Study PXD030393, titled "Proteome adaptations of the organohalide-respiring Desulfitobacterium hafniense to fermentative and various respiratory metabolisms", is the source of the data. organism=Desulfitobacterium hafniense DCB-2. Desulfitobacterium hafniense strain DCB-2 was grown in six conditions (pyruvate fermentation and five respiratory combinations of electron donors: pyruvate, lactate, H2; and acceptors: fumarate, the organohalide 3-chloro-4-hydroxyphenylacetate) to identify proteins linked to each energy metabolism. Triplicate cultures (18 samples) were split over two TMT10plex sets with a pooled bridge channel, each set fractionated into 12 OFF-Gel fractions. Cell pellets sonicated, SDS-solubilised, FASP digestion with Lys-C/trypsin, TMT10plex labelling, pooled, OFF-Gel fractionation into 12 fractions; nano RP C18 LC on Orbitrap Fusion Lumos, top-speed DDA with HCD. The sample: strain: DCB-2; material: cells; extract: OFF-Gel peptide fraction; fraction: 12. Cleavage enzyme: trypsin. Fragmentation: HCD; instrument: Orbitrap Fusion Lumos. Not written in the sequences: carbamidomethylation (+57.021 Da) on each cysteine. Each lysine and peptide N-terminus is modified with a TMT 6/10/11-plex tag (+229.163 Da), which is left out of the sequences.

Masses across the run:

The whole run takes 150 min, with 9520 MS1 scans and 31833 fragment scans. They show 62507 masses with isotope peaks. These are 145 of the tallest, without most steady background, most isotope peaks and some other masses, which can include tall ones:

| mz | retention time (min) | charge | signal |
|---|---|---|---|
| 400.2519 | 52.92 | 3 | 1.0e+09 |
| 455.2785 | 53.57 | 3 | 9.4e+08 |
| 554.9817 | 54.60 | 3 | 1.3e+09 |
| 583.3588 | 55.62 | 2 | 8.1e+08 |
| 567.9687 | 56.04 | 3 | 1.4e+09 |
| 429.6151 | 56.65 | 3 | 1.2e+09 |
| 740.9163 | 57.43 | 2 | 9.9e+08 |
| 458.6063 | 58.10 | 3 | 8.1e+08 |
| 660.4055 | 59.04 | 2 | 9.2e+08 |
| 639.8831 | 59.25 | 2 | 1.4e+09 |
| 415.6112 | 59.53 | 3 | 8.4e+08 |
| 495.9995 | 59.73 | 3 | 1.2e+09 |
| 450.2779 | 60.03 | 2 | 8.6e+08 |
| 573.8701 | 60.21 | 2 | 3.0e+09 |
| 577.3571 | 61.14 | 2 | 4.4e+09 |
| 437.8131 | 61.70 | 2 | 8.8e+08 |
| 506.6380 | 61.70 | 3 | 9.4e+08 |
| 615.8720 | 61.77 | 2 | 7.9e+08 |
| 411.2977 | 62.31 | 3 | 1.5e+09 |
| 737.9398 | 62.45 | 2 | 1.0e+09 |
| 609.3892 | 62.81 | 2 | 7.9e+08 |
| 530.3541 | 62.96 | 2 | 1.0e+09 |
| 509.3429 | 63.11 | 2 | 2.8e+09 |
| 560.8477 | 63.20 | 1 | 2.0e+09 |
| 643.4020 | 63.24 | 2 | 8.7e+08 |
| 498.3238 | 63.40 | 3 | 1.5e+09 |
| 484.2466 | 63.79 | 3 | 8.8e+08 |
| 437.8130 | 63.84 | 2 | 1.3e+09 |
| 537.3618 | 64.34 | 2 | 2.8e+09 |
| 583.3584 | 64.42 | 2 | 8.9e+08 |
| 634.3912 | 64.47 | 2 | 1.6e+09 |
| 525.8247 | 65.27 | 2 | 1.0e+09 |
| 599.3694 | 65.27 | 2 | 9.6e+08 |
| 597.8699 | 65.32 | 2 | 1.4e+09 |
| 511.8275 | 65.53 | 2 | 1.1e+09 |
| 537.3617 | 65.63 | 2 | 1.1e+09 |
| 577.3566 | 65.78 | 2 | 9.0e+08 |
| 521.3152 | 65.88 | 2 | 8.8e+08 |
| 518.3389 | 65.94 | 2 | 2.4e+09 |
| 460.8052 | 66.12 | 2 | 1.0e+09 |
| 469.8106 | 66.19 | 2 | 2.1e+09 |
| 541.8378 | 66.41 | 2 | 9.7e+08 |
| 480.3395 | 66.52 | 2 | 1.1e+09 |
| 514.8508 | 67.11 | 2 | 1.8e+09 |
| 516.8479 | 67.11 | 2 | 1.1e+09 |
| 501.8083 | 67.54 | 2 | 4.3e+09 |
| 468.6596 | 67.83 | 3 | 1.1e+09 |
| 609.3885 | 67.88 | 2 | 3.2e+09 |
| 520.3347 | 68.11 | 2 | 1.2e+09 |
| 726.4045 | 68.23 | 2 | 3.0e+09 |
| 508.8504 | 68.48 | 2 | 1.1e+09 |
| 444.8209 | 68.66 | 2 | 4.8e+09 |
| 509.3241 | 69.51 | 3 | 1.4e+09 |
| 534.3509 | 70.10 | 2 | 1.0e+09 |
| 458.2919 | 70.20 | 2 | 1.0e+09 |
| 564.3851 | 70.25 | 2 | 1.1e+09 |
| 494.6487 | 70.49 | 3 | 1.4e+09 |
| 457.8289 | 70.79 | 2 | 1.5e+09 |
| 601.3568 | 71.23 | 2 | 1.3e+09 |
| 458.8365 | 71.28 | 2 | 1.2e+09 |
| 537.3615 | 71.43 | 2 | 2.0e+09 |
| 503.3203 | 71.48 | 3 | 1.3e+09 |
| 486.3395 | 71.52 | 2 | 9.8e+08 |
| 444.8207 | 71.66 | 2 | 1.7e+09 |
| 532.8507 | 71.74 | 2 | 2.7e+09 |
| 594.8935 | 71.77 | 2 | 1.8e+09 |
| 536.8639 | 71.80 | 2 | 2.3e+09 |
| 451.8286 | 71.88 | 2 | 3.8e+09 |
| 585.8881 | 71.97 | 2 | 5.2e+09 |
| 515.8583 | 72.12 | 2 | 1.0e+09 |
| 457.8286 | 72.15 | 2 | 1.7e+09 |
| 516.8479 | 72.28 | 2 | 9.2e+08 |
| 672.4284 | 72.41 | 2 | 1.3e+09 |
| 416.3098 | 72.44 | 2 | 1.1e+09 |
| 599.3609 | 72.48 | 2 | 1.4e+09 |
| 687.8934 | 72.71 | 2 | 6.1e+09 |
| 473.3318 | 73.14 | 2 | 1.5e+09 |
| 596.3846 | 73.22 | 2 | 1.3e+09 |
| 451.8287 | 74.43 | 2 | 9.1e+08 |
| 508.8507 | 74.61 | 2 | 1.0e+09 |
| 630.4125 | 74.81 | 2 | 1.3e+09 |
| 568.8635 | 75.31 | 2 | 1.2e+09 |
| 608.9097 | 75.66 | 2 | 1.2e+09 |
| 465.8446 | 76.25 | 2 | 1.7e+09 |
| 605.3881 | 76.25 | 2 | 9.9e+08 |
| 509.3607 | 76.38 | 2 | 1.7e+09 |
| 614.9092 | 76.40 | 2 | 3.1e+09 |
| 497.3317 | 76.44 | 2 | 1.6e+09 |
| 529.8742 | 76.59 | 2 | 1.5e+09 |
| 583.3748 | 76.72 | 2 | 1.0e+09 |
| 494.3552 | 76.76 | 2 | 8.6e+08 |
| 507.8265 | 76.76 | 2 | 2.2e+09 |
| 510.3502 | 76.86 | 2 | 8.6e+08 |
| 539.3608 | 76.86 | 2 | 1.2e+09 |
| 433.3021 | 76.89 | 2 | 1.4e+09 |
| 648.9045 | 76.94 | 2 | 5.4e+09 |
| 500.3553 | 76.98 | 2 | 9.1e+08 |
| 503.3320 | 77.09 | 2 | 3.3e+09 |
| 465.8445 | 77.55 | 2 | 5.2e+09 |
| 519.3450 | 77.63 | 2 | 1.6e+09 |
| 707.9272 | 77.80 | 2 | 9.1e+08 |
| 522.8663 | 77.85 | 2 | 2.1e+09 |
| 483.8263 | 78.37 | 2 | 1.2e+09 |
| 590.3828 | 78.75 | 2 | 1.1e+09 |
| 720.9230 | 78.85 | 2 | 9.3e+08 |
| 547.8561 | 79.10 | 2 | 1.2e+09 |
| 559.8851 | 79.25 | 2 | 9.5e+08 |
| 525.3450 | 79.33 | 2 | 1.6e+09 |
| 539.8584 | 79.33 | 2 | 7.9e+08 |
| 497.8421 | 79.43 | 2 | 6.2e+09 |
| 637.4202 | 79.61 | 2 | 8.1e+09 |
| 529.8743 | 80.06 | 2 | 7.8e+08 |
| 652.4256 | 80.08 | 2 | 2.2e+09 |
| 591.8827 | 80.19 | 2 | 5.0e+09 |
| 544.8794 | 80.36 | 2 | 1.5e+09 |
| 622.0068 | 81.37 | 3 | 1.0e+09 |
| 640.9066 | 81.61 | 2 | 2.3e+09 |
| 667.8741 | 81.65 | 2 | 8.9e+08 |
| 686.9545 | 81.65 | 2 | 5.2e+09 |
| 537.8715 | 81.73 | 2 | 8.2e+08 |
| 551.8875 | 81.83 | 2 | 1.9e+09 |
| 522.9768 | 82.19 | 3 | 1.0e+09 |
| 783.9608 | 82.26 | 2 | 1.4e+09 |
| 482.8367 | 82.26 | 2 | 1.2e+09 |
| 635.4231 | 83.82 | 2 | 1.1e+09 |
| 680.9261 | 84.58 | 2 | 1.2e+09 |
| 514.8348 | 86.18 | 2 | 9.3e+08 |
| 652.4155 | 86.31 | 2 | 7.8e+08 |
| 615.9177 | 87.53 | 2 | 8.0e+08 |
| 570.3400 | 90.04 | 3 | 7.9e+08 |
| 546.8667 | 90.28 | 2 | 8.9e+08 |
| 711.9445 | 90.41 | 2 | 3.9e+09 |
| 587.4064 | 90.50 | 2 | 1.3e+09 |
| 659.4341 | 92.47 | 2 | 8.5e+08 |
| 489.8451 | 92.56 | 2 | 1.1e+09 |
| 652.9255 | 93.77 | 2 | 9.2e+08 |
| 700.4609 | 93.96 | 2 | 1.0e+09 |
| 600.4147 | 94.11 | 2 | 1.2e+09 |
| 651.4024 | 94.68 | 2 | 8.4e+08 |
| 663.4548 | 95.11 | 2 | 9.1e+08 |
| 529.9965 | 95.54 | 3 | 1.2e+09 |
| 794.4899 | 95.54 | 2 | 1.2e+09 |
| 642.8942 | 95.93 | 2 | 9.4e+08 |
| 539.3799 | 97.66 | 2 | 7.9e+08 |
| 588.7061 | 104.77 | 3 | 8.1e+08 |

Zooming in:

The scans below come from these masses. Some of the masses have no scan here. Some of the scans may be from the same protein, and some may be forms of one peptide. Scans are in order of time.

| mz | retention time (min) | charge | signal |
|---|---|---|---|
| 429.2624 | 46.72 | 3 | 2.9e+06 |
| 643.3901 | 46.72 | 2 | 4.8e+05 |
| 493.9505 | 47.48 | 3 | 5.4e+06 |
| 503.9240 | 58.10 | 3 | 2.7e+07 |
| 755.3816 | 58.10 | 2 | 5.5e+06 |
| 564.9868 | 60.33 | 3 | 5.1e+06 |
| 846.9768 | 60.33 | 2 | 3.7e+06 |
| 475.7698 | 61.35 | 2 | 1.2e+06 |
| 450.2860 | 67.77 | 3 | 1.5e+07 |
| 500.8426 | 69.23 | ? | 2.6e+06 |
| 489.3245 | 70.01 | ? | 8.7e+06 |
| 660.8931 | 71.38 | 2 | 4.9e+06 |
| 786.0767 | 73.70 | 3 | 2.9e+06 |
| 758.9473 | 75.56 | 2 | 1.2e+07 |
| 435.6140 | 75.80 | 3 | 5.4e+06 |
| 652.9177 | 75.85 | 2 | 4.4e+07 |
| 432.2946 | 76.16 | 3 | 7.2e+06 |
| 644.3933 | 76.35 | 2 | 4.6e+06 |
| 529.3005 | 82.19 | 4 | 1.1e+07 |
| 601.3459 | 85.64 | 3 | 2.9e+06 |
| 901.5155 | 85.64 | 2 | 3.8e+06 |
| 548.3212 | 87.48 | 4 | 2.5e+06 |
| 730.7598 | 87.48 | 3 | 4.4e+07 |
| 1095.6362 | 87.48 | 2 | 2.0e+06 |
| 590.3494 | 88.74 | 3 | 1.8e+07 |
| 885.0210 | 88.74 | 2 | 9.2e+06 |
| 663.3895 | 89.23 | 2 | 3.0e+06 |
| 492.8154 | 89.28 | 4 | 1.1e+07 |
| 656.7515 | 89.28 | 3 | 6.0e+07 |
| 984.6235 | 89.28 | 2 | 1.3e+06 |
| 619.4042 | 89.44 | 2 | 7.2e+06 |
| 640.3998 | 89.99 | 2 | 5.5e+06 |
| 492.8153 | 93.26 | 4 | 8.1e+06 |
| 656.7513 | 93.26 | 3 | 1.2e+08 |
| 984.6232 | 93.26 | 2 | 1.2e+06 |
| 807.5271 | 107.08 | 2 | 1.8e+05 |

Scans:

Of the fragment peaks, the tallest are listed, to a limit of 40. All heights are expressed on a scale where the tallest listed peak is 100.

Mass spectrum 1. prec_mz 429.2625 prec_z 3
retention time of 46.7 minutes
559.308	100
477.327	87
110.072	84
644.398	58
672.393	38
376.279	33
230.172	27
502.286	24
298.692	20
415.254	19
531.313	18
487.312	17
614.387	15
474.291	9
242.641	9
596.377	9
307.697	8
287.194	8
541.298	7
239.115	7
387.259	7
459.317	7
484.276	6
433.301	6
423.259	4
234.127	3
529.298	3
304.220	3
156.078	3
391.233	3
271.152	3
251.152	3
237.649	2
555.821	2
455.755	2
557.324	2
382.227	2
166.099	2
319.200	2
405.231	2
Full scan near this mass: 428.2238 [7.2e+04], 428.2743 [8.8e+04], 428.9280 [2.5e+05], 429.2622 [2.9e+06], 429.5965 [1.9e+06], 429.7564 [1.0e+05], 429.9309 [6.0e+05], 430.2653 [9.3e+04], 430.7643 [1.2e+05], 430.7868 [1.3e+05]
Candidate: GQSGLHTK (confident)
Interpreted peaks:
m/z 110.072: imm. H
m/z 230.172: tag ion
m/z 239.115: HT internal
m/z 251.152: LH internal
m/z 287.194: b1
m/z 298.692: y3-H2O^2+
m/z 307.697: y3^2+
m/z 376.279: y1
m/z 387.259: a2
m/z 405.231: b6^2+
m/z 415.254: b2
m/z 423.259: parent-H2O^3+
m/z 455.755: b7^2+
m/z 459.317: y2-H2O
m/z 474.291: a3
m/z 477.327: y2
m/z 484.276: b3-H2O
m/z 502.286: b3
m/z 531.313: a4
m/z 541.298: b4-H2O
m/z 559.308: b4
m/z 596.377: y3-H2O
m/z 614.387: y3
m/z 644.398: a5
m/z 672.393: b5

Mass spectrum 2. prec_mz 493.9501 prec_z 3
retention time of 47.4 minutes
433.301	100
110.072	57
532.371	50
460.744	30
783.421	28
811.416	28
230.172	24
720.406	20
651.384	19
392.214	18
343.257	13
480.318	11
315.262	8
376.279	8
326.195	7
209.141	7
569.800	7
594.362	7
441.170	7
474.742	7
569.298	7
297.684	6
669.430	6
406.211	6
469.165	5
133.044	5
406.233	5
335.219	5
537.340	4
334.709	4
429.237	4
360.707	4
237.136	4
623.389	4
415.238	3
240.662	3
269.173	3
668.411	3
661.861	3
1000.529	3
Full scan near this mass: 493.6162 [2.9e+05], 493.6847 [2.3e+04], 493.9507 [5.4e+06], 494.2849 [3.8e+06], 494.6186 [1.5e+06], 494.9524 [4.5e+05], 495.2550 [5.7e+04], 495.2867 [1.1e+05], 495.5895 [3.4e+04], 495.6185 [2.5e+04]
Candidate: IHGGGCHVGK (confident)
Interpreted peaks:
m/z 110.072: imm. H
m/z 133.044: imm. C(cam)
m/z 209.141: HV-CO internal
m/z 230.172: tag ion
m/z 237.136: HV internal
m/z 240.662: b2^2+
m/z 269.173: b3^2+
m/z 297.684: b4^2+
m/z 315.262: a1
m/z 326.195: b5^2+
m/z 335.219: y4^2+
m/z 343.257: b1
m/z 376.279: y1
m/z 406.211: b6^2+
m/z 415.238: y5^2+
m/z 433.301: y2
m/z 474.742: b7^2+
m/z 480.318: b2
m/z 532.371: y3
m/z 537.340: b3
m/z 569.298: y9^2+
m/z 569.800: y9^2+ M+1
m/z 594.362: b4
m/z 623.389: a5
m/z 651.384: b5
m/z 669.430: y4
m/z 783.421: a6
m/z 811.416: b6
m/z 1000.529: y8

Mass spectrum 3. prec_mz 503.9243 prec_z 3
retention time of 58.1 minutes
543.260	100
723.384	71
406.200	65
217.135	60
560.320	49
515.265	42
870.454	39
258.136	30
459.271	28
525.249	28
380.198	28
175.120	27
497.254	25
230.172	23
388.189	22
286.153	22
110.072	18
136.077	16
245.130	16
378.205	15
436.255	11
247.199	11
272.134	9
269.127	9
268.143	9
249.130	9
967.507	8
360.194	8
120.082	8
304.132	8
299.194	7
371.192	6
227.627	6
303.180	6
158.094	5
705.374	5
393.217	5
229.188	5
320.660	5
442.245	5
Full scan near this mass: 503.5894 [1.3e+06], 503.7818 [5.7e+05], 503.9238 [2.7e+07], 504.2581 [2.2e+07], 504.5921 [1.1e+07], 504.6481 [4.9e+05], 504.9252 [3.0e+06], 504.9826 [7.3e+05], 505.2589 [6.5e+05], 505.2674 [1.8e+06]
Candidate: CH[Oxidation]PFYTGVQR (probable)
Interpreted peaks:
m/z 110.072: imm. H
m/z 120.082: imm. F
m/z 136.077: imm. Y
m/z 158.094: y1-NH3
m/z 175.120: y1
m/z 217.135: PF-CO internal
m/z 230.172: tag ion
m/z 245.130: PF internal
m/z 272.134: b2^2+
m/z 286.153: y2-NH3
m/z 303.180: y2
m/z 320.660: b3^2+
m/z 442.245: y4-NH3
m/z 459.271: y4
m/z 515.265: a2
m/z 525.249: b2-H2O
m/z 543.260: b2
m/z 560.320: y5
m/z 705.374: y6-H2O
m/z 723.384: y6
m/z 870.454: y7
m/z 967.507: y8

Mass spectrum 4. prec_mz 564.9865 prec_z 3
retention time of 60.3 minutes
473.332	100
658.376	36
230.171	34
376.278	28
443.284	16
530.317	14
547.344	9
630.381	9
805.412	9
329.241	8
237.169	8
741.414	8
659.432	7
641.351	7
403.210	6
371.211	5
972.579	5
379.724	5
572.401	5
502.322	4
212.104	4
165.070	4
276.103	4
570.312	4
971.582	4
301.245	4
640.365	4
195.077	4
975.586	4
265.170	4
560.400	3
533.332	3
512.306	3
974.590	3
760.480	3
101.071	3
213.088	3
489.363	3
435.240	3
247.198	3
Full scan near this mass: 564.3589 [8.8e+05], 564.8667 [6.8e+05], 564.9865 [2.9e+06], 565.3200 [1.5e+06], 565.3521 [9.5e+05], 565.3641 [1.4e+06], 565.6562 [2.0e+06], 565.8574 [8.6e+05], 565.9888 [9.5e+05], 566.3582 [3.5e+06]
Candidate: VNSQM[Oxidation]QTSVPK (confident)
Interpreted peaks:
m/z 101.071: imm. Q
m/z 230.171: tag ion
m/z 237.169: y2^2+
m/z 276.103: QM[Oxidation] internal
m/z 301.245: a1
m/z 329.241: b1
m/z 376.278: y1
m/z 443.284: b2
m/z 473.332: y2
m/z 502.322: a3
m/z 512.306: b3-H2O
m/z 530.317: b3
m/z 572.401: y3
m/z 630.381: a4
m/z 640.365: b4-H2O
m/z 641.351: b4-NH3
m/z 658.376: b4
m/z 659.432: y4
m/z 741.414: b5-CH4SO
m/z 760.480: y5
m/z 805.412: b5
m/z 971.582: y7-CH4SO

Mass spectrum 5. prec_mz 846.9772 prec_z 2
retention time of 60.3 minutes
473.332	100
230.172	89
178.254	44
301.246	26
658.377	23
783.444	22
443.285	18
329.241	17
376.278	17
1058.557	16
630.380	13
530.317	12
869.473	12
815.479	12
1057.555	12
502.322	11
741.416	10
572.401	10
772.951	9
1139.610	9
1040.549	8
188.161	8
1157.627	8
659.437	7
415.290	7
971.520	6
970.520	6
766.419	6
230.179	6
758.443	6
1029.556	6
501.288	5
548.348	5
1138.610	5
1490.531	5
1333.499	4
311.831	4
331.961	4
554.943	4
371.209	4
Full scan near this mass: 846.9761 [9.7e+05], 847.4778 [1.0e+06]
Same neutral mass as scan 4, in a different charge state and at about the same time. Recurring here: scan 4's b1, b2, b3, b4, y1, y2, y3 and y4.
Candidate: VNSQM[Oxidation]QTSVPK (confident)
Interpreted peaks:
m/z 230.172: tag ion
m/z 301.246: a1
m/z 329.241: b1
m/z 376.278: y1
m/z 415.290: a2
m/z 443.285: b2
m/z 473.332: y2
m/z 502.322: a3
m/z 530.317: b3
m/z 572.401: y3
m/z 630.380: a4
m/z 658.377: b4
m/z 659.437: y4
m/z 741.416: b5-CH4SO
m/z 869.473: b6-CH4SO
m/z 970.520: b7-CH4SO
m/z 971.520: b7-CH4SO M+1
m/z 1057.555: b8-CH4SO
m/z 1058.557: b8-CH4SO M+1

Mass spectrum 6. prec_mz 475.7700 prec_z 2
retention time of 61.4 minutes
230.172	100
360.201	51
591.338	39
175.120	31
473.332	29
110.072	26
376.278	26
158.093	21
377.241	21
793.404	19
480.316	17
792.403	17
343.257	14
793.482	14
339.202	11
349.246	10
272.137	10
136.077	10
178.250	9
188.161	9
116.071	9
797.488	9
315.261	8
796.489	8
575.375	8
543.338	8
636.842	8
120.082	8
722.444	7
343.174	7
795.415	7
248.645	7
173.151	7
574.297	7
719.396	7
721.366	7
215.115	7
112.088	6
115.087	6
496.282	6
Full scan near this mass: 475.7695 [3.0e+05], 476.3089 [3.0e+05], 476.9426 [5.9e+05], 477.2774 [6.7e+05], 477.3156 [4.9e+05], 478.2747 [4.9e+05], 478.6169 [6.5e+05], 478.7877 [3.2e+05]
Candidate: FVDAGGR (probable)
Interpreted peaks:
m/z 112.088: imm. R-NH3
m/z 120.082: imm. F
m/z 158.093: y1-NH3
m/z 175.120: y1
m/z 215.115: y2-NH3
m/z 230.172: tag ion
m/z 272.137: y3-NH3
m/z 343.174: y4-NH3
m/z 349.246: a1
m/z 360.201: y4
m/z 377.241: b1
m/z 574.297: y6
m/z 591.338: b3
m/z 719.396: b5

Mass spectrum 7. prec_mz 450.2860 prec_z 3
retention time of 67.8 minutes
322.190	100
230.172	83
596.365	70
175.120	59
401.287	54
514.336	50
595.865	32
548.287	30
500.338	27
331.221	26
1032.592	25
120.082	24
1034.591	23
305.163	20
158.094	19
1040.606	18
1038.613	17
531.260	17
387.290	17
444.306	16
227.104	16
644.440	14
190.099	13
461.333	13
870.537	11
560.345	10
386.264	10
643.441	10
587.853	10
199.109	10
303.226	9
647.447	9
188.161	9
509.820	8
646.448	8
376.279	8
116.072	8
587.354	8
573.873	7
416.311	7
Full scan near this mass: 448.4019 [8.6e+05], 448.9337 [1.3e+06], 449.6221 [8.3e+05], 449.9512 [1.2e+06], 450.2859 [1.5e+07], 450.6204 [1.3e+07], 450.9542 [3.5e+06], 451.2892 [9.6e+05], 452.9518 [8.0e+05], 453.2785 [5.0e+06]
Candidate: TIKPEFR (confident)
Interpreted peaks:
m/z 120.082: imm. F
m/z 158.094: y1-NH3
m/z 175.120: y1
m/z 199.109: PE-CO internal
m/z 227.104: PE internal
m/z 230.172: tag ion
m/z 303.226: a1
m/z 305.163: y2-NH3
m/z 322.190: y2
m/z 331.221: b1
m/z 401.287: b3^2+
m/z 416.311: a2
m/z 444.306: b2
m/z 509.820: y6^2+
m/z 514.336: b5^2+
m/z 531.260: y4-NH3
m/z 548.287: y4

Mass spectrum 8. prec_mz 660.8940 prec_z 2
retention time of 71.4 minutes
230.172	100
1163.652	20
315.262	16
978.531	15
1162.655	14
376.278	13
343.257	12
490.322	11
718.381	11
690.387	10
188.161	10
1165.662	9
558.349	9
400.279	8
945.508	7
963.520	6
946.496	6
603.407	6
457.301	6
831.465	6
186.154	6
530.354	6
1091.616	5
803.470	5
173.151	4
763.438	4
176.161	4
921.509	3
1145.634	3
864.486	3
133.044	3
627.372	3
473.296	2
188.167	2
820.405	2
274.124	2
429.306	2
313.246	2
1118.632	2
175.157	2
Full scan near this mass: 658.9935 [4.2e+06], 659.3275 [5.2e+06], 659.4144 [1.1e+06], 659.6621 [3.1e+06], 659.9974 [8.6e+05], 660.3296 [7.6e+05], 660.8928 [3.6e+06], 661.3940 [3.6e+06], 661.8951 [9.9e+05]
Candidate: LGGTCLNK (confident)
Interpreted peaks:
m/z 133.044: imm. C(cam)
m/z 230.172: tag ion
m/z 315.262: a1
m/z 343.257: b1
m/z 376.278: y1
m/z 400.279: b2
m/z 429.306: a3
m/z 457.301: b3
m/z 473.296: y2-NH3
m/z 490.322: y2
m/z 530.354: a4
m/z 558.349: b4
m/z 603.407: y3
m/z 690.387: a5
m/z 718.381: b5
m/z 763.438: y4
m/z 803.470: a6
m/z 831.465: b6
m/z 864.486: y5
m/z 921.509: y6
m/z 945.508: b7
m/z 978.531: y7

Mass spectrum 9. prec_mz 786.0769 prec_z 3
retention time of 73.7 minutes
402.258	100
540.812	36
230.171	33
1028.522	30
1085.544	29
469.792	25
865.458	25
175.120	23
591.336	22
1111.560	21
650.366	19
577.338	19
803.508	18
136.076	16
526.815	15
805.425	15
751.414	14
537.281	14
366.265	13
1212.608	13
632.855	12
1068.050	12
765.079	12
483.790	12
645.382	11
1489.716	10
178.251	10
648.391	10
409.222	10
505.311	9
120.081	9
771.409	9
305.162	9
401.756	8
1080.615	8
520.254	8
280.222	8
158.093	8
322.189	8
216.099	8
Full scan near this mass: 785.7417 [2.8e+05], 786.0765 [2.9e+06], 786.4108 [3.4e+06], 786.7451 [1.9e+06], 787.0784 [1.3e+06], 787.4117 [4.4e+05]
Candidate: KTDYNTM[Oxidation]YNTIQSFR (confident)
Interpreted peaks:
m/z 120.081: imm. F
m/z 136.076: imm. Y
m/z 158.093: y1-NH3
m/z 175.120: y1
m/z 216.099: NT internal
m/z 230.171: tag ion
m/z 305.162: y2-NH3
m/z 322.189: y2
m/z 402.258: b3^2+
m/z 409.222: y3
m/z 483.790: b4^2+
m/z 520.254: y4-NH3
m/z 537.281: y4
m/z 540.812: b5^2+
m/z 591.336: b6^2+
m/z 650.366: y5
m/z 751.414: y6
m/z 803.508: b3
m/z 865.458: y7
m/z 1028.522: y8
m/z 1080.615: b5
m/z 1111.560: y9-CH4SO
m/z 1212.608: y10-CH4SO
m/z 1489.716: y12-CH4SO

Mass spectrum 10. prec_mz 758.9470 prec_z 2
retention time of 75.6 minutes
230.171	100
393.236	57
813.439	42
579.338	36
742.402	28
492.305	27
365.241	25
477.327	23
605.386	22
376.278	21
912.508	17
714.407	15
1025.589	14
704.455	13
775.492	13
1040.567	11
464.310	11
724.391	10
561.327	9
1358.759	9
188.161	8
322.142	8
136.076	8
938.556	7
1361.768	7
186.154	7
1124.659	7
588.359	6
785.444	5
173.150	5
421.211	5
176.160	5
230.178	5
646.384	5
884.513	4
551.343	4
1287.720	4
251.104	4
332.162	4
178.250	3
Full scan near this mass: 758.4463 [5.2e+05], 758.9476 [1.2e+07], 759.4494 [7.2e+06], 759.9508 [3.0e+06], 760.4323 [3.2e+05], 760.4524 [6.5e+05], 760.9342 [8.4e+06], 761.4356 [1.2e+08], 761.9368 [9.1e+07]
Candidate: YVSYAVQTK (confident)
Interpreted peaks:
m/z 136.076: imm. Y
m/z 230.171: tag ion
m/z 251.104: SY internal
m/z 322.142: SYA internal
m/z 365.241: a1
m/z 376.278: y1
m/z 393.236: b1
m/z 421.211: VSYA internal
m/z 464.310: a2
m/z 477.327: y2
m/z 492.305: b2
m/z 551.343: a3
m/z 561.327: b3-H2O
m/z 579.338: b3
m/z 588.359: y3-NH3
m/z 605.386: y3
m/z 704.455: y4
m/z 714.407: a4
m/z 724.391: b4-H2O
m/z 742.402: b4
m/z 775.492: y5
m/z 785.444: a5
m/z 813.439: b5
m/z 884.513: a6
m/z 912.508: b6
m/z 938.556: y6
m/z 1025.589: y7
m/z 1040.567: b7
m/z 1124.659: y8

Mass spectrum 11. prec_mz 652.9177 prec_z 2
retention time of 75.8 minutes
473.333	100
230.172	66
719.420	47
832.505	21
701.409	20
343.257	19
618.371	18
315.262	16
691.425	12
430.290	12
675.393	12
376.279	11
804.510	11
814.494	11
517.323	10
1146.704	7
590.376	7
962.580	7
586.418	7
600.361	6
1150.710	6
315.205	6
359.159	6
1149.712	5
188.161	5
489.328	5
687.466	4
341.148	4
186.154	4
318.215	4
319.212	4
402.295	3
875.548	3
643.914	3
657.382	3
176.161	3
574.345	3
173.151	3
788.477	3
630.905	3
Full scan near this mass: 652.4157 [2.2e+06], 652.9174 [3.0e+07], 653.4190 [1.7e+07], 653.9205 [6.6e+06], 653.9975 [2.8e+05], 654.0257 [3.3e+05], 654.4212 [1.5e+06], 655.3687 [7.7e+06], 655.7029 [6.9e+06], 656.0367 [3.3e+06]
Candidate: LSSTTIPK (confident)
Interpreted peaks:
m/z 230.172: tag ion
m/z 315.262: a1
m/z 343.257: b1
m/z 376.279: y1
m/z 402.295: a2
m/z 430.290: b2
m/z 473.333: y2
m/z 489.328: a3
m/z 517.323: b3
m/z 586.418: y3
m/z 590.376: a4
m/z 600.361: b4-H2O
m/z 618.371: b4
m/z 643.914: parent-H2O^2+
m/z 687.466: y4
m/z 691.425: a5
m/z 701.409: b5-H2O
m/z 719.420: b5
m/z 804.510: a6
m/z 814.494: b6-H2O
m/z 832.505: b6
m/z 875.548: y6
m/z 962.580: y7

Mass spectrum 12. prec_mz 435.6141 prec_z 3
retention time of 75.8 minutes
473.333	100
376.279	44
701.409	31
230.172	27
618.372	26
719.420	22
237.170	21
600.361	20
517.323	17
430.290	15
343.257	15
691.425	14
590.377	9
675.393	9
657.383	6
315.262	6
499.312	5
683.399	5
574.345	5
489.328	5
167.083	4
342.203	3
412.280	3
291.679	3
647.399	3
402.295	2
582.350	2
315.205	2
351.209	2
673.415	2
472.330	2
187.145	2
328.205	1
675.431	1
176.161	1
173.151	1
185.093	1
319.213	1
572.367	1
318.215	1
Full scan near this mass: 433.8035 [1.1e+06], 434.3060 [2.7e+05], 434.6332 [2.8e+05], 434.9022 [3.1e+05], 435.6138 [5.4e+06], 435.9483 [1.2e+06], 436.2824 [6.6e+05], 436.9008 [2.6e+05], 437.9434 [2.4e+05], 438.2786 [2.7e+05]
Same neutral mass as scan 11, at another charge and at about the same time. The peaks in common include that scan's b1, b2, b3, b4, b5, y1 and y2.
Candidate: LSSTTIPK (confident)
Interpreted peaks:
m/z 230.172: tag ion
m/z 237.170: y2^2+
m/z 315.262: a1
m/z 343.257: b1
m/z 376.279: y1
m/z 402.295: a2
m/z 412.280: b2-H2O
m/z 430.290: b2
m/z 473.333: y2
m/z 489.328: a3
m/z 499.312: b3-H2O
m/z 517.323: b3
m/z 590.377: a4
m/z 600.361: b4-H2O
m/z 618.372: b4
m/z 691.425: a5
m/z 701.409: b5-H2O
m/z 719.420: b5

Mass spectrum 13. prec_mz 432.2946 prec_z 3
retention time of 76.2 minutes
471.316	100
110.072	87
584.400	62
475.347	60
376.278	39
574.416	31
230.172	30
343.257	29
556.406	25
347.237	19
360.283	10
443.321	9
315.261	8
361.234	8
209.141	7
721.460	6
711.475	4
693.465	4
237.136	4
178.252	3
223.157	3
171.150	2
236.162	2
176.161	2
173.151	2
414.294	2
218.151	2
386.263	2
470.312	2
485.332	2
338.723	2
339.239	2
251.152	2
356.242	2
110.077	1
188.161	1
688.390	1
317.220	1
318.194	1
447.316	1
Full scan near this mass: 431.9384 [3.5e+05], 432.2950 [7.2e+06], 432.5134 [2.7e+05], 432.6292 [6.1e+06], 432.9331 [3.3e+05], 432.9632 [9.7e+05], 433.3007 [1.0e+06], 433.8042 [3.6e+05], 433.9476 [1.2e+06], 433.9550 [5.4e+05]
Candidate: LQLHVVK (confident)
Interpreted peaks:
m/z 110.072: imm. H
m/z 209.141: HV-CO internal
m/z 223.157: LH-CO internal
m/z 230.172: tag ion
m/z 237.136: HV internal
m/z 251.152: LH internal
m/z 315.261: a1
m/z 343.257: b1
m/z 356.242: y4^2+
m/z 361.234: b4^2+
m/z 376.278: y1
m/z 443.321: a2
m/z 471.316: b2
m/z 475.347: y2
m/z 556.406: a3
m/z 574.416: y3
m/z 584.400: b3
m/z 693.465: y4-H2O
m/z 711.475: y4
m/z 721.460: b4

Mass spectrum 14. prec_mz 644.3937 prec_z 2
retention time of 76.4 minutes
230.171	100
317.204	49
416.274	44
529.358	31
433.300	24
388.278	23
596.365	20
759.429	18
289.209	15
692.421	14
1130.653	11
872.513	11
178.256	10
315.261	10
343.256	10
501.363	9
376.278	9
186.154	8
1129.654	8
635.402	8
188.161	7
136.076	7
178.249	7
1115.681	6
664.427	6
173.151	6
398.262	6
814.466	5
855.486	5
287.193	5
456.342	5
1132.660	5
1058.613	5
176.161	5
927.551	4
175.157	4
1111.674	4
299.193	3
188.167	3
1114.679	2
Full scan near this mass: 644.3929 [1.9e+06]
Candidate: SVIYYGK (confident)
Interpreted peaks:
m/z 136.076: imm. Y
m/z 230.171: tag ion
m/z 289.209: a1
m/z 317.204: b1
m/z 376.278: y1
m/z 388.278: a2
m/z 398.262: b2-H2O
m/z 416.274: b2
m/z 433.300: y2
m/z 501.363: a3
m/z 529.358: b3
m/z 596.365: y3
m/z 664.427: a4
m/z 692.421: b4
m/z 759.429: y4
m/z 855.486: b5
m/z 872.513: y5

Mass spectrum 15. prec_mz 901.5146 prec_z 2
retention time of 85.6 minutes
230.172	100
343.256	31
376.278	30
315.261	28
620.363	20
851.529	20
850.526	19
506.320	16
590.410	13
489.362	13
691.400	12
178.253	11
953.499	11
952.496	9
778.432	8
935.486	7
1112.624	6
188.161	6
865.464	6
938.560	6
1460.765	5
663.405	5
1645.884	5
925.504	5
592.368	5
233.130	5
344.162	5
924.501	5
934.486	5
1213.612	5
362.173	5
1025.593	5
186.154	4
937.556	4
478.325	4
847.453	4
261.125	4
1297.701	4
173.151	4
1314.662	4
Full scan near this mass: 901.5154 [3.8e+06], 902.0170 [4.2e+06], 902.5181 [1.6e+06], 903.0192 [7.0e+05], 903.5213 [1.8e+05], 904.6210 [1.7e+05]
Candidate: IYNASSSPYTLK (confident)
Interpreted peaks:
m/z 230.172: tag ion
m/z 233.130: PY-CO internal
m/z 261.125: PY internal
m/z 315.261: a1
m/z 343.256: b1
m/z 344.162: PYT-H2O internal
m/z 362.173: PYT internal
m/z 376.278: y1
m/z 478.325: a2
m/z 489.362: y2
m/z 506.320: b2
m/z 590.410: y3
m/z 592.368: a3
m/z 620.363: b3
m/z 663.405: a4
m/z 691.400: b4
m/z 778.432: b5
m/z 847.453: b6-H2O
m/z 850.526: y5
m/z 851.529: y5 M+1
m/z 865.464: b6
m/z 924.501: a7
m/z 925.504: a7 M+1
m/z 934.486: b7-H2O
m/z 937.556: y6
m/z 952.496: b7
m/z 953.499: b7 M+1

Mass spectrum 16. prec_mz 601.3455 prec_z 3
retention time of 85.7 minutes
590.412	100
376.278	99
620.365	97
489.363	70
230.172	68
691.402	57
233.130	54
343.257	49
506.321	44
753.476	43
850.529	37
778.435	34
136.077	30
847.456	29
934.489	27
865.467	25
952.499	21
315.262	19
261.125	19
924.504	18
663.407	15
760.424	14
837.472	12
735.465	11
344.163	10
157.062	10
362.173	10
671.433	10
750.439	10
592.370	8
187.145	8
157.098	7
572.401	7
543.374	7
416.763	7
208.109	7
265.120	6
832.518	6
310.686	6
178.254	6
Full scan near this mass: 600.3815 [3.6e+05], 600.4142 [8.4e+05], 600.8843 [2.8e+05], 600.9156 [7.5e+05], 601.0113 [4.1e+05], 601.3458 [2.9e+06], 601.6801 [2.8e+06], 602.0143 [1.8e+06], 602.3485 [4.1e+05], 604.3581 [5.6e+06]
The same neutral mass as scan 15, in a different charge state and at about the same time. Recurring here: that scan's b4, b5, b6, b7, y1, y2, y3 and y5.
Candidate: IYNASSSPYTLK (confident)
Interpreted peaks:
m/z 136.077: imm. Y
m/z 230.172: tag ion
m/z 233.130: PY-CO internal
m/z 261.125: PY internal
m/z 265.120: YT internal
m/z 315.262: a1
m/z 343.257: b1
m/z 344.163: PYT-H2O internal
m/z 362.173: PYT internal
m/z 376.278: y1
m/z 416.763: y5-H2O^2+
m/z 489.363: y2
m/z 506.321: b2
m/z 572.401: y3-H2O
m/z 590.412: y3
m/z 592.370: a3
m/z 620.365: b3
m/z 663.407: a4
m/z 691.402: b4
m/z 735.465: y4-H2O
m/z 750.439: a5
m/z 753.476: y4
m/z 760.424: b5-H2O
m/z 778.435: b5
m/z 832.518: y5-H2O
m/z 837.472: a6
m/z 847.456: b6-H2O
m/z 850.529: y5
m/z 865.467: b6
m/z 924.504: a7
m/z 934.489: b7-H2O
m/z 952.499: b7

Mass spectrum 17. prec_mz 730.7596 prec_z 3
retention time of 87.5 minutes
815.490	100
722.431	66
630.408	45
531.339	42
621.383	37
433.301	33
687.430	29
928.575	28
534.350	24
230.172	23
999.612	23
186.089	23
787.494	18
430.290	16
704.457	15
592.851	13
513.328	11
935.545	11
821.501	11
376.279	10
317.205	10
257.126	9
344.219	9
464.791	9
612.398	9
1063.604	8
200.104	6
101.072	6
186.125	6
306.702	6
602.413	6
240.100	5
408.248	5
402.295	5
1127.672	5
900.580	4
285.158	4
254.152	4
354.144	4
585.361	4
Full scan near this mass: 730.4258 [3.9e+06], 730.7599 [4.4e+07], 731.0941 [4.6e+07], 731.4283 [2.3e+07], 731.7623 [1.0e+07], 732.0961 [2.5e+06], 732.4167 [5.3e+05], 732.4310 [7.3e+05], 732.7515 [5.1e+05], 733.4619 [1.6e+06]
Candidate: SITVGQLAQGANVTSTGK (confident)
Interpreted peaks:
m/z 101.072: imm. Q
m/z 186.089: GQ internal
m/z 200.104: AQ internal
m/z 230.172: tag ion
m/z 257.126: AQG internal
m/z 285.158: VGQ internal
m/z 317.205: b1
m/z 376.279: y1
m/z 402.295: a2
m/z 430.290: b2
m/z 433.301: y2
m/z 513.328: b3-H2O
m/z 531.339: b3
m/z 534.350: y3
m/z 602.413: a4
m/z 612.398: b4-H2O
m/z 621.383: y4
m/z 630.408: b4
m/z 687.430: b5
m/z 722.431: y5
m/z 787.494: a6
m/z 815.490: b6
m/z 821.501: y6
m/z 900.580: a7
m/z 928.575: b7
m/z 935.545: y7
m/z 999.612: b8
m/z 1063.604: y9
m/z 1127.672: b9

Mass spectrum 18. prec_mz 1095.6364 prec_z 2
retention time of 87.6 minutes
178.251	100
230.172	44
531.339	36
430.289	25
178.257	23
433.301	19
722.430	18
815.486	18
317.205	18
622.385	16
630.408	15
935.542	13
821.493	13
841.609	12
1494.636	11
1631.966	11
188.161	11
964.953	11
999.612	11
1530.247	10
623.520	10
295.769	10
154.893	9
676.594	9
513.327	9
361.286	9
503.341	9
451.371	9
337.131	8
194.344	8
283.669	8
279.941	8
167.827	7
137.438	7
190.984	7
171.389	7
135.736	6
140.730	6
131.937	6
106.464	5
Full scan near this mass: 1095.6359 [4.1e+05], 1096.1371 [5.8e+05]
Same neutral mass as scan 17, in a different charge state and at about the same time. The peaks in common include scan 17's b3, b4, b6, b8, y2, y5, y6 and y7.
Candidate: SITVGQLAQGANVTSTGK (confident)
Interpreted peaks:
m/z 230.172: tag ion
m/z 317.205: b1
m/z 430.289: b2
m/z 433.301: y2
m/z 503.341: a3
m/z 513.327: b3-H2O
m/z 531.339: b3
m/z 630.408: b4
m/z 722.430: y5
m/z 815.486: b6
m/z 821.493: y6
m/z 935.542: y7
m/z 999.612: b8

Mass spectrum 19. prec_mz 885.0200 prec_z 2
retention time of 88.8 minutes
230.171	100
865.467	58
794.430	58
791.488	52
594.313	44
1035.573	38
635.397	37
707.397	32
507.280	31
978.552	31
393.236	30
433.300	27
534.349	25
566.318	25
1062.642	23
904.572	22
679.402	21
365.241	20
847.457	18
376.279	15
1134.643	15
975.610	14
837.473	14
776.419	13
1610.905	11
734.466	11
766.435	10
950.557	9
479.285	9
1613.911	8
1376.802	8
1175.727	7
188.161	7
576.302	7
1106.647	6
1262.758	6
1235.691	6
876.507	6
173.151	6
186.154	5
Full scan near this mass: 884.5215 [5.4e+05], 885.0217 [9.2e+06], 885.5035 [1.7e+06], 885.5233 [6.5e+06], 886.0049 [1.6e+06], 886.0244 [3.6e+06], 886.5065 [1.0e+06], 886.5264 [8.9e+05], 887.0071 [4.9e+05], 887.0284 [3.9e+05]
Candidate: YNSLSAIGVTTGK (confident)
Interpreted peaks:
m/z 230.171: tag ion
m/z 365.241: a1
m/z 376.279: y1
m/z 393.236: b1
m/z 433.300: y2
m/z 479.285: a2
m/z 507.280: b2
m/z 534.349: y3
m/z 566.318: a3
m/z 576.302: b3-H2O
m/z 594.313: b3
m/z 635.397: y4
m/z 679.402: a4
m/z 707.397: b4
m/z 734.466: y5
m/z 766.435: a5
m/z 776.419: b5-H2O
m/z 791.488: y6
m/z 794.430: b5
m/z 837.473: a6
m/z 847.457: b6-H2O
m/z 865.467: b6
m/z 876.507: parent-NH3^2+
m/z 904.572: y7
m/z 950.557: a7
m/z 975.610: y8
m/z 978.552: b7
m/z 1035.573: b8
m/z 1062.642: y9
m/z 1106.647: a9
m/z 1134.643: b9
m/z 1175.727: y10
m/z 1235.691: b10
m/z 1262.758: y11
m/z 1376.802: y12

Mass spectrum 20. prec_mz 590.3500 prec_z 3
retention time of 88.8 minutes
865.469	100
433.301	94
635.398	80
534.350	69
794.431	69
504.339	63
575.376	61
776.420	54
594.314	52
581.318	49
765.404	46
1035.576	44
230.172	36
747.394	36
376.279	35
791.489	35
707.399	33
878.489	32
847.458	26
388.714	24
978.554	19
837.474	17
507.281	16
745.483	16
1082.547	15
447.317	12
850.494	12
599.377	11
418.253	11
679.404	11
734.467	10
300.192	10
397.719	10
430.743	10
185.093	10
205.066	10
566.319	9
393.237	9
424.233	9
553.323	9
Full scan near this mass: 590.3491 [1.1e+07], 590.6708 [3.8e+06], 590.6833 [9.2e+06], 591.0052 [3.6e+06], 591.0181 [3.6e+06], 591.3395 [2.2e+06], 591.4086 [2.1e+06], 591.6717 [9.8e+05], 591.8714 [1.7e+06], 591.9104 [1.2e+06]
The same neutral mass as scan 19, at another charge and at about the same time. Recurring here: that scan's b7, b8, y1, y2, y3, y4, y5 and y6.
Candidate: YNSLSAIGVTTGK (confident)
Interpreted peaks:
m/z 230.172: tag ion
m/z 376.279: y1
m/z 393.237: b1
m/z 433.301: y2
m/z 507.281: b2
m/z 534.350: y3
m/z 566.319: a3
m/z 594.314: b3
m/z 635.398: y4
m/z 679.404: a4
m/z 707.399: b4
m/z 734.467: y5
m/z 776.420: b5-H2O
m/z 791.489: y6
m/z 794.431: b5
m/z 837.474: a6
m/z 847.458: b6-H2O
m/z 865.469: b6
m/z 978.554: b7
m/z 1035.576: b8
Probable second peptide in the scan: STYPSLM[Oxidation]GLAGAK/3 at m/z 590.67, with b2 418.253, y2 447.317, y3 504.339, y4 575.376, b3 581.318, y6 745.483, b5 765.404, b6 878.489, b8 1082.547

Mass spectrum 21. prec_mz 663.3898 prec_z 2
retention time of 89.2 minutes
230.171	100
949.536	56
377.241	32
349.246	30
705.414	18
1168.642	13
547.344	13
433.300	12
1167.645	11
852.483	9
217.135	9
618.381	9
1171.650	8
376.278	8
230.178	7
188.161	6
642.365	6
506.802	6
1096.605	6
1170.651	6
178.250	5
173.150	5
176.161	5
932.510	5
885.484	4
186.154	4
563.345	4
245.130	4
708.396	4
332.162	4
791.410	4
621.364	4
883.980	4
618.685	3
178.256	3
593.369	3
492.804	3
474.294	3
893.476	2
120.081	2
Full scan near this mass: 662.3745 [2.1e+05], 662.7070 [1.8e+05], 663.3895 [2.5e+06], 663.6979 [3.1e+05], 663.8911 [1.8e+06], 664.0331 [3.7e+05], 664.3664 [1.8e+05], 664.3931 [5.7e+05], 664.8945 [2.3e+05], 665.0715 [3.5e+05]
Candidate: FPFSANGK (confident)
Interpreted peaks:
m/z 120.081: imm. F
m/z 217.135: PF-CO internal
m/z 230.171: tag ion
m/z 245.130: PF internal
m/z 332.162: PFS internal
m/z 349.246: a1
m/z 376.278: y1
m/z 377.241: b1
m/z 433.300: y2
m/z 474.294: b2
m/z 547.344: y3
m/z 593.369: a3
m/z 618.381: y4
m/z 621.364: b3
m/z 705.414: y5
m/z 708.396: b4
m/z 852.483: y6
m/z 893.476: b6
m/z 932.510: y7-NH3
m/z 949.536: y7

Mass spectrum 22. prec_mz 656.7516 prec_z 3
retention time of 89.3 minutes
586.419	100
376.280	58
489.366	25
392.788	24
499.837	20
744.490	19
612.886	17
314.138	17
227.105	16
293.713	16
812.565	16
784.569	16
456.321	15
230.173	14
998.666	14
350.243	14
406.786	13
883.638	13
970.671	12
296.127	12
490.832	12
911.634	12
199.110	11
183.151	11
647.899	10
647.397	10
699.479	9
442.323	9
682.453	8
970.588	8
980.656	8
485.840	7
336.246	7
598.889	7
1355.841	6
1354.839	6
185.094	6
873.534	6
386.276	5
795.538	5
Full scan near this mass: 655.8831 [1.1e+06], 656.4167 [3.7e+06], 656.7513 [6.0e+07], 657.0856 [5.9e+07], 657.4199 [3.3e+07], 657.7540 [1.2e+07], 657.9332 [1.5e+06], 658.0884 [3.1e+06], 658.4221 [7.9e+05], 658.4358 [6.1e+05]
Candidate: RIISIVSPESAPIK (confident)
Interpreted peaks:
m/z 185.094: SP internal
m/z 199.110: PE-CO internal
m/z 227.105: PE internal
m/z 230.173: tag ion
m/z 293.713: y3^2+
m/z 296.127: SPE-H2O internal
m/z 314.138: SPE internal
m/z 350.243: b4^2+
m/z 376.280: y1
m/z 386.276: b1
m/z 406.786: b5^2+
m/z 456.321: b6^2+
m/z 489.366: y2
m/z 490.832: b7-H2O^2+
m/z 499.837: b7^2+
m/z 586.419: y3
m/z 612.886: b9^2+
m/z 647.397: b10-H2O^2+
m/z 647.899: b10-H2O^2+ M+1
m/z 682.453: b4-NH3
m/z 699.479: b4
m/z 744.490: y5
m/z 784.569: a5
m/z 795.538: b5-NH3
m/z 812.565: b5
m/z 873.534: y6
m/z 883.638: a6
m/z 911.634: b6
m/z 970.588: y7
m/z 970.671: a7
m/z 980.656: b7-H2O
m/z 998.666: b7

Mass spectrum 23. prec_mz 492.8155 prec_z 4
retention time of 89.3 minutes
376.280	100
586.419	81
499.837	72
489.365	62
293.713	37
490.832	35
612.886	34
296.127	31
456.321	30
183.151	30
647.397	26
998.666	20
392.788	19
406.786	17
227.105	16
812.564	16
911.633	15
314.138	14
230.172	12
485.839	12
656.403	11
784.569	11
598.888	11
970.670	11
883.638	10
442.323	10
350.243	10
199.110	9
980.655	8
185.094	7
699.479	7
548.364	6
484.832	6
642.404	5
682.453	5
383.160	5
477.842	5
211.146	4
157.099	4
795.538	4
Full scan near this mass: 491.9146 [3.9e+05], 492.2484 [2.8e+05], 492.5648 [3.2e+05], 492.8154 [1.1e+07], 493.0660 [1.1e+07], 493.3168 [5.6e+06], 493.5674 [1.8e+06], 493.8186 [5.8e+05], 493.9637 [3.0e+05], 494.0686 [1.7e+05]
The same neutral mass as scan 22, in a different charge state and at about the same time. The peaks in common include that scan's b6^2+, b7, b7^2+, b9^2+, y1, y2, y3 and y3^2+.
Candidate: RIISIVSPESAPIK (confident)
Interpreted peaks:
m/z 157.099: SP-CO internal
m/z 183.151: PI-CO internal
m/z 185.094: SP internal
m/z 199.110: PE-CO internal
m/z 211.146: PI internal
m/z 227.105: PE internal
m/z 230.172: tag ion
m/z 293.713: y3^2+
m/z 296.127: SPE-H2O internal
m/z 314.138: SPE internal
m/z 350.243: b4^2+
m/z 376.280: y1
m/z 406.786: b5^2+
m/z 456.321: b6^2+
m/z 489.365: y2
m/z 490.832: b7-H2O^2+
m/z 499.837: b7^2+
m/z 548.364: b8^2+
m/z 586.419: y3
m/z 612.886: b9^2+
m/z 647.397: b10-H2O^2+
m/z 656.403: b10^2+
m/z 682.453: b4-NH3
m/z 699.479: b4
m/z 784.569: a5
m/z 795.538: b5-NH3
m/z 812.564: b5
m/z 883.638: a6
m/z 911.633: b6
m/z 970.670: a7
m/z 980.655: b7-H2O
m/z 998.666: b7

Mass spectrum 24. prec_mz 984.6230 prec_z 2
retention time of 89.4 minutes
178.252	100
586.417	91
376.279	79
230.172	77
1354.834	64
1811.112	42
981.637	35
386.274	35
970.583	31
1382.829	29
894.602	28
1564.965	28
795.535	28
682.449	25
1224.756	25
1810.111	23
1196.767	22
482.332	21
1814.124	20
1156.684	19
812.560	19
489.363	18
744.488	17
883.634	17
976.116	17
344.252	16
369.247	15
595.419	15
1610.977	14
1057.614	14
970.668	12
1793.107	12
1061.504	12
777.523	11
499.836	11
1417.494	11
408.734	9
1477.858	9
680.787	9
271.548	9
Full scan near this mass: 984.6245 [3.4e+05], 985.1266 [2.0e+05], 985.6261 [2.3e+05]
Same neutral mass as scan 23, in a different charge state and at about the same time. The peaks in common include that scan's b5, b7^2+, y1, y2 and y3.
Candidate: RIISIVSPESAPIK (confident)
Interpreted peaks:
m/z 230.172: tag ion
m/z 376.279: y1
m/z 386.274: b1
m/z 482.332: b2-NH3
m/z 489.363: y2
m/z 499.836: b7^2+
m/z 586.417: y3
m/z 595.419: b3-NH3
m/z 682.449: b4-NH3
m/z 744.488: y5
m/z 795.535: b5-NH3
m/z 812.560: b5
m/z 894.602: b6-NH3
m/z 970.583: y7
m/z 976.116: parent-NH3^2+
m/z 981.637: b7-NH3
m/z 1057.614: y8
m/z 1156.684: y9
m/z 1196.767: a9
m/z 1224.756: b9
m/z 1354.834: a11
m/z 1382.829: b11
m/z 1564.965: y13-H2O

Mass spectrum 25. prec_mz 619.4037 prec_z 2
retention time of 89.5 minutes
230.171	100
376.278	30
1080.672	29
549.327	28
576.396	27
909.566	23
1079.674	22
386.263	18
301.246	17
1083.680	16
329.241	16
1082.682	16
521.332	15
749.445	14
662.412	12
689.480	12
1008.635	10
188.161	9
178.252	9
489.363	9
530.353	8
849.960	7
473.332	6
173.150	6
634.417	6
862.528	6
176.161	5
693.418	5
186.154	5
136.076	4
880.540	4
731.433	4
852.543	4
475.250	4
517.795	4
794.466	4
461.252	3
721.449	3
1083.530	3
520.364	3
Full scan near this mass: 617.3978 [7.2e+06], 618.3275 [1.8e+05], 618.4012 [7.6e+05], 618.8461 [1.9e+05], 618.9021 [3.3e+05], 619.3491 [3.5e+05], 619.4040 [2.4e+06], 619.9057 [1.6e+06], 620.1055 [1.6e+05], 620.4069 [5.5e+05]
Candidate: VGYISLK (confident)
Interpreted peaks:
m/z 136.076: imm. Y
m/z 230.171: tag ion
m/z 301.246: a1
m/z 329.241: b1
m/z 376.278: y1
m/z 386.263: b2
m/z 489.363: y2
m/z 521.332: a3
m/z 549.327: b3
m/z 576.396: y3
m/z 634.417: a4
m/z 662.412: b4
m/z 689.480: y4
m/z 721.449: a5
m/z 731.433: b5-H2O
m/z 749.445: b5
m/z 852.543: y5
m/z 862.528: b6
m/z 909.566: y6

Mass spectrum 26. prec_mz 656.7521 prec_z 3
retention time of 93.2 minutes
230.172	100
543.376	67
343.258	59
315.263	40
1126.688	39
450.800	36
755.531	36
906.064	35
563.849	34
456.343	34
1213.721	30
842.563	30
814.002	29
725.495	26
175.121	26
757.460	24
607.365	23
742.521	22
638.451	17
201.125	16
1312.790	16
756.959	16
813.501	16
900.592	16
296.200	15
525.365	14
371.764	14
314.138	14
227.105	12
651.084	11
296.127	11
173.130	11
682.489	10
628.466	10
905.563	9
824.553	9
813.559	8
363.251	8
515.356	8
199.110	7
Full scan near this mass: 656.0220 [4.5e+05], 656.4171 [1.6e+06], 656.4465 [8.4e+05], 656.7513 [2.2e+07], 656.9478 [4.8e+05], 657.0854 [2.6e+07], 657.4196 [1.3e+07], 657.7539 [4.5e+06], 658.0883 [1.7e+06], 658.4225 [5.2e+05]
Candidate: IISIVSPESAPIKR (confident)
Interpreted peaks:
m/z 173.130: IS-CO internal
m/z 175.121: y1
m/z 199.110: PE-CO internal
m/z 201.125: IS internal
m/z 227.105: PE internal
m/z 230.172: tag ion
m/z 296.127: SPE-H2O internal
m/z 314.138: SPE internal
m/z 315.263: a1
m/z 343.258: b1
m/z 363.251: y4-NH3^2+
m/z 371.764: y4^2+
m/z 450.800: y6^2+
m/z 456.343: b2
m/z 515.356: y2-NH3
m/z 525.365: b3-H2O
m/z 543.376: b3
m/z 563.849: y8^2+
m/z 607.365: y9^2+
m/z 638.451: b4-H2O
m/z 651.084: parent-NH3^3+
m/z 725.495: y4-NH3
m/z 742.521: y4
m/z 755.531: b5
m/z 756.959: y12^2+
m/z 757.460: y12^2+ M+1
m/z 813.501: y13^2+
m/z 813.559: y5
m/z 814.002: y13^2+ M+1
m/z 824.553: b6-H2O
m/z 842.563: b6
m/z 900.592: y6
m/z 1126.688: y8
m/z 1213.721: y9
m/z 1312.790: y10

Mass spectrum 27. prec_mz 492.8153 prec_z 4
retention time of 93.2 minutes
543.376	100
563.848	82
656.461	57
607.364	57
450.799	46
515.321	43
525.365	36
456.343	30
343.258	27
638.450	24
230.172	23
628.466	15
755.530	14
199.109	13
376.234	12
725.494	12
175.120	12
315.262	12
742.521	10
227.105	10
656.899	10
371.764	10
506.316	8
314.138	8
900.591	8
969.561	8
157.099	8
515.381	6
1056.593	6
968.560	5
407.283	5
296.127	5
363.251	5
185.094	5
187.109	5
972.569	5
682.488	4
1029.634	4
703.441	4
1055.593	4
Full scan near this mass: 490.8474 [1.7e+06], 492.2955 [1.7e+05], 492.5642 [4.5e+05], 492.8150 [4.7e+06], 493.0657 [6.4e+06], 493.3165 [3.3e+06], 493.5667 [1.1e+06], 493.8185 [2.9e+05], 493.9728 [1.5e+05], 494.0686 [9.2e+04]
Same neutral mass as scan 26, in a different charge state and at about the same time. The peaks in common include that scan's b5, y1, y4, y4^2+, y6, y6^2+, y8^2+ and y9^2+.
Candidate: IISIVSPESAPIKR (confident)
Interpreted peaks:
m/z 157.099: SP-CO internal
m/z 175.120: y1
m/z 185.094: SP internal
m/z 187.109: VS internal
m/z 199.109: PE-CO internal
m/z 227.105: PE internal
m/z 230.172: tag ion
m/z 296.127: SPE-H2O internal
m/z 314.138: SPE internal
m/z 315.262: a1
m/z 343.258: b1
m/z 363.251: y4-NH3^2+
m/z 371.764: y4^2+
m/z 376.234: y8^3+
m/z 407.283: y5^2+
m/z 450.799: y6^2+
m/z 456.343: b2
m/z 506.316: y7-H2O^2+
m/z 515.321: y7^2+
m/z 515.381: a3
m/z 525.365: b3-H2O
m/z 543.376: b3
m/z 563.848: y8^2+
m/z 607.364: y9^2+
m/z 628.466: a4
m/z 638.450: b4-H2O
m/z 656.461: b4
m/z 656.899: y10^2+
m/z 725.494: y4-NH3
m/z 742.521: y4
m/z 755.530: b5
m/z 900.591: y6
m/z 1029.634: y7

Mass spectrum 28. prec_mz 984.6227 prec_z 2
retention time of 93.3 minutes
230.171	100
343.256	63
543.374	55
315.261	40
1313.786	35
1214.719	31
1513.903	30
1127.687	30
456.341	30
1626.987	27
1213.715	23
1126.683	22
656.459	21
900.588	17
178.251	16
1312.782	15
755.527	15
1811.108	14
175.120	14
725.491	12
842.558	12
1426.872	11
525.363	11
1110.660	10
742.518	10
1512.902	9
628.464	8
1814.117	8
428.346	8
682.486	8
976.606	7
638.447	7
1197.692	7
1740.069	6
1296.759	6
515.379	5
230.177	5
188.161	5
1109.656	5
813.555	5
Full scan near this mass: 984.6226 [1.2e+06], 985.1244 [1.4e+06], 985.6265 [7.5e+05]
Same neutral mass as scan 27, in a different charge state and at about the same time. Shared peaks include that scan's b1, b2, b3, b4, b5, y1, y4 and y6.
Candidate: IISIVSPESAPIKR (confident)
Interpreted peaks:
m/z 175.120: y1
m/z 230.171: tag ion
m/z 315.261: a1
m/z 343.256: b1
m/z 428.346: a2
m/z 456.341: b2
m/z 515.379: a3
m/z 525.363: b3-H2O
m/z 543.374: b3
m/z 628.464: a4
m/z 638.447: b4-H2O
m/z 656.459: b4
m/z 725.491: y4-NH3
m/z 742.518: y4
m/z 755.527: b5
m/z 813.555: y5
m/z 842.558: b6
m/z 900.588: y6
m/z 1109.656: y8-NH3
m/z 1126.683: y8
m/z 1127.687: y8 M+1
m/z 1213.715: y9
m/z 1214.719: y9 M+1
m/z 1312.782: y10
m/z 1512.902: y12

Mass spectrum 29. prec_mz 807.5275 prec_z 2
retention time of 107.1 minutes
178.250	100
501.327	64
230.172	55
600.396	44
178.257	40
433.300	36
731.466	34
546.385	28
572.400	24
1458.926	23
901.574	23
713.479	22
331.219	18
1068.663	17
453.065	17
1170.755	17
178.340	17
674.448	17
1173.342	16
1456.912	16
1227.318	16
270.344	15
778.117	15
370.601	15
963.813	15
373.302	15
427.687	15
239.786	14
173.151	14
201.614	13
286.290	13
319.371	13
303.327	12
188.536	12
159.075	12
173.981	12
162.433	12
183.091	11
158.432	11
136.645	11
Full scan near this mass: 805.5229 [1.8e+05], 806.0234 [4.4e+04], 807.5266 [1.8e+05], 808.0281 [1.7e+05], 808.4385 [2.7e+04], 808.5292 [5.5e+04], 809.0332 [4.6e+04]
Candidate: TLGVLGLGQIGK (confident)
Interpreted peaks:
m/z 230.172: tag ion
m/z 331.219: b1
m/z 433.300: y2
m/z 501.327: b3
m/z 546.385: y3
m/z 572.400: a4
m/z 600.396: b4
m/z 674.448: y4
m/z 713.479: b5
m/z 731.466: y5
m/z 901.574: y7
m/z 1068.663: b9
m/z 1170.755: y10

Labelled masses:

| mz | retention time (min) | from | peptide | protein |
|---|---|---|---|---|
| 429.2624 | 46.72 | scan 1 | GQSGLHTK | Glycosyl transferase family 2 (B8FWH8) |
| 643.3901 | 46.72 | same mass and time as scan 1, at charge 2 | GQSGLHTK | Glycosyl transferase family 2 (B8FWH8) |
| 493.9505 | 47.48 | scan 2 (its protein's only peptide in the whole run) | IHGGGCHVGK | UvrB/UvrC protein (B8G1T1) (rests on one peptide) |
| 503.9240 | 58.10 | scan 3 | CH[Oxidation]PFYTGVQR | rpmE |
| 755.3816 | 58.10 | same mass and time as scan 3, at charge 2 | CH[Oxidation]PFYTGVQR | rpmE |
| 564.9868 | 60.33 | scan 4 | VNSQM[Oxidation]QTSVPK | Dihydrolipoyl dehydrogenase (B8FT67) |
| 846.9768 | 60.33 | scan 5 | VNSQM[Oxidation]QTSVPK | Dihydrolipoyl dehydrogenase (B8FT67) |
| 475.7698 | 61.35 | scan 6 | FVDAGGR | rpmE |
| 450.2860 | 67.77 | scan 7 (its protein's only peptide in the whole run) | TIKPEFR | Uncharacterized protein (B8FPJ5) (rests on one peptide) |
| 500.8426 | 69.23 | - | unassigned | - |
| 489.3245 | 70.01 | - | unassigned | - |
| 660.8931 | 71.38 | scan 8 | LGGTCLNK | Dihydrolipoyl dehydrogenase (B8FT67) |
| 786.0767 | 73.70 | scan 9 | KTDYNTM[Oxidation]YNTIQSFR | Flagellar hook-associated protein 2 (B8FTT2) |
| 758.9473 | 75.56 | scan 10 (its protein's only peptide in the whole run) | YVSYAVQTK | Metallophosphoesterase (B8G2P4) (rests on one peptide) |
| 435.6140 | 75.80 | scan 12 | LSSTTIPK | Flagellar hook-associated protein 2 (B8FTT2) |
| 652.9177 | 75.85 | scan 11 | LSSTTIPK | Flagellar hook-associated protein 2 (B8FTT2) |
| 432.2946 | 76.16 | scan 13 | LQLHVVK | Flagellar hook-associated protein 2 (B8FTT2) |
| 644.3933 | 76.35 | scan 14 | SVIYYGK | Glycosyl transferase family 2 (B8FWH8) |
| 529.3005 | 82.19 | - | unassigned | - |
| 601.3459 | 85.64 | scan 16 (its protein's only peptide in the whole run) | IYNASSSPYTLK | Cytochrome d ubiquinol oxidase, subunit II (B8G249) (rests on one peptide) |
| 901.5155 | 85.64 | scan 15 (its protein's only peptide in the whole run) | IYNASSSPYTLK | Cytochrome d ubiquinol oxidase, subunit II (B8G249) (rests on one peptide) |
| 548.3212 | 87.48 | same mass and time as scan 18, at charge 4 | SITVGQLAQGANVTSTGK | Flagellar hook-associated protein 2 (B8FTT2) |
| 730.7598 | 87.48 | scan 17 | SITVGQLAQGANVTSTGK | Flagellar hook-associated protein 2 (B8FTT2) |
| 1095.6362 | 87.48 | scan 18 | SITVGQLAQGANVTSTGK | Flagellar hook-associated protein 2 (B8FTT2) |
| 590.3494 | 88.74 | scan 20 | YNSLSAIGVTTGK | Flagellar hook-associated protein 2 (B8FTT2) |
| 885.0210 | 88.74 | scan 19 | YNSLSAIGVTTGK | Flagellar hook-associated protein 2 (B8FTT2) |
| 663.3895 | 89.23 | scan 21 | FPFSANGK | Dihydrolipoyl dehydrogenase (B8FT67) |
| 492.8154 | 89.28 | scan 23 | RIISIVSPESAPIK | Dhaf_3895 |
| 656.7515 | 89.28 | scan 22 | RIISIVSPESAPIK | Dhaf_3895 |
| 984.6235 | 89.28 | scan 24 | RIISIVSPESAPIK | Dhaf_3895 |
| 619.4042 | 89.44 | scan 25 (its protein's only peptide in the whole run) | VGYISLK | Metal dependent phosphohydrolase (B8FVJ5) (rests on one peptide) |
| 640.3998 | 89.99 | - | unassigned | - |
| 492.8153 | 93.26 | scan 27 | IISIVSPESAPIKR | Dhaf_3895 |
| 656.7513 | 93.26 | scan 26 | IISIVSPESAPIKR | Dhaf_3895 |
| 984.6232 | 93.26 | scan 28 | IISIVSPESAPIKR | Dhaf_3895 |
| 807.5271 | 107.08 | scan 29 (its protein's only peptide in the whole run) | TLGVLGLGQIGK | D-isomer specific 2-hydroxyacid dehydrogenase NAD-binding (B8FRV3) (rests on one peptide) |

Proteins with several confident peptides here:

- Scans 1 and 14: 2 peptides of Glycosyl transferase family 2 (Dhaf_4474, B8FWH8). These scans cover residues 218-224 and 232-239 of its 290 residues.
- Scans 3 and 6: 2 peptides of Large ribosomal subunit protein bL31 (rpmE, B8FZ78). These scans cover residues 39-55 of its 65 residues.
- Scans 4, 5, 8 and 21: 3 peptides of Dihydrolipoyl dehydrogenase (Dhaf_4074, B8FT67). These scans cover residues 37-44, 292-302 and 374-381 of its 461 residues.
- Scans 9, 11, 12, 13, 17, 18, 19 and 20: 5 peptides of Flagellar hook-associated protein 2 (Dhaf_4166, B8FTT2). These scans cover residues 44-58, 67-74, 98-115, 213-219 and 369-381 of its 510 residues.
- Scans 22, 23, 24, 26, 27 and 28: 2 peptides of Putative regulatory protein Dhaf_3895 (Dhaf_3895, B8FSC3). These scans cover residues 18-32 of its 91 residues.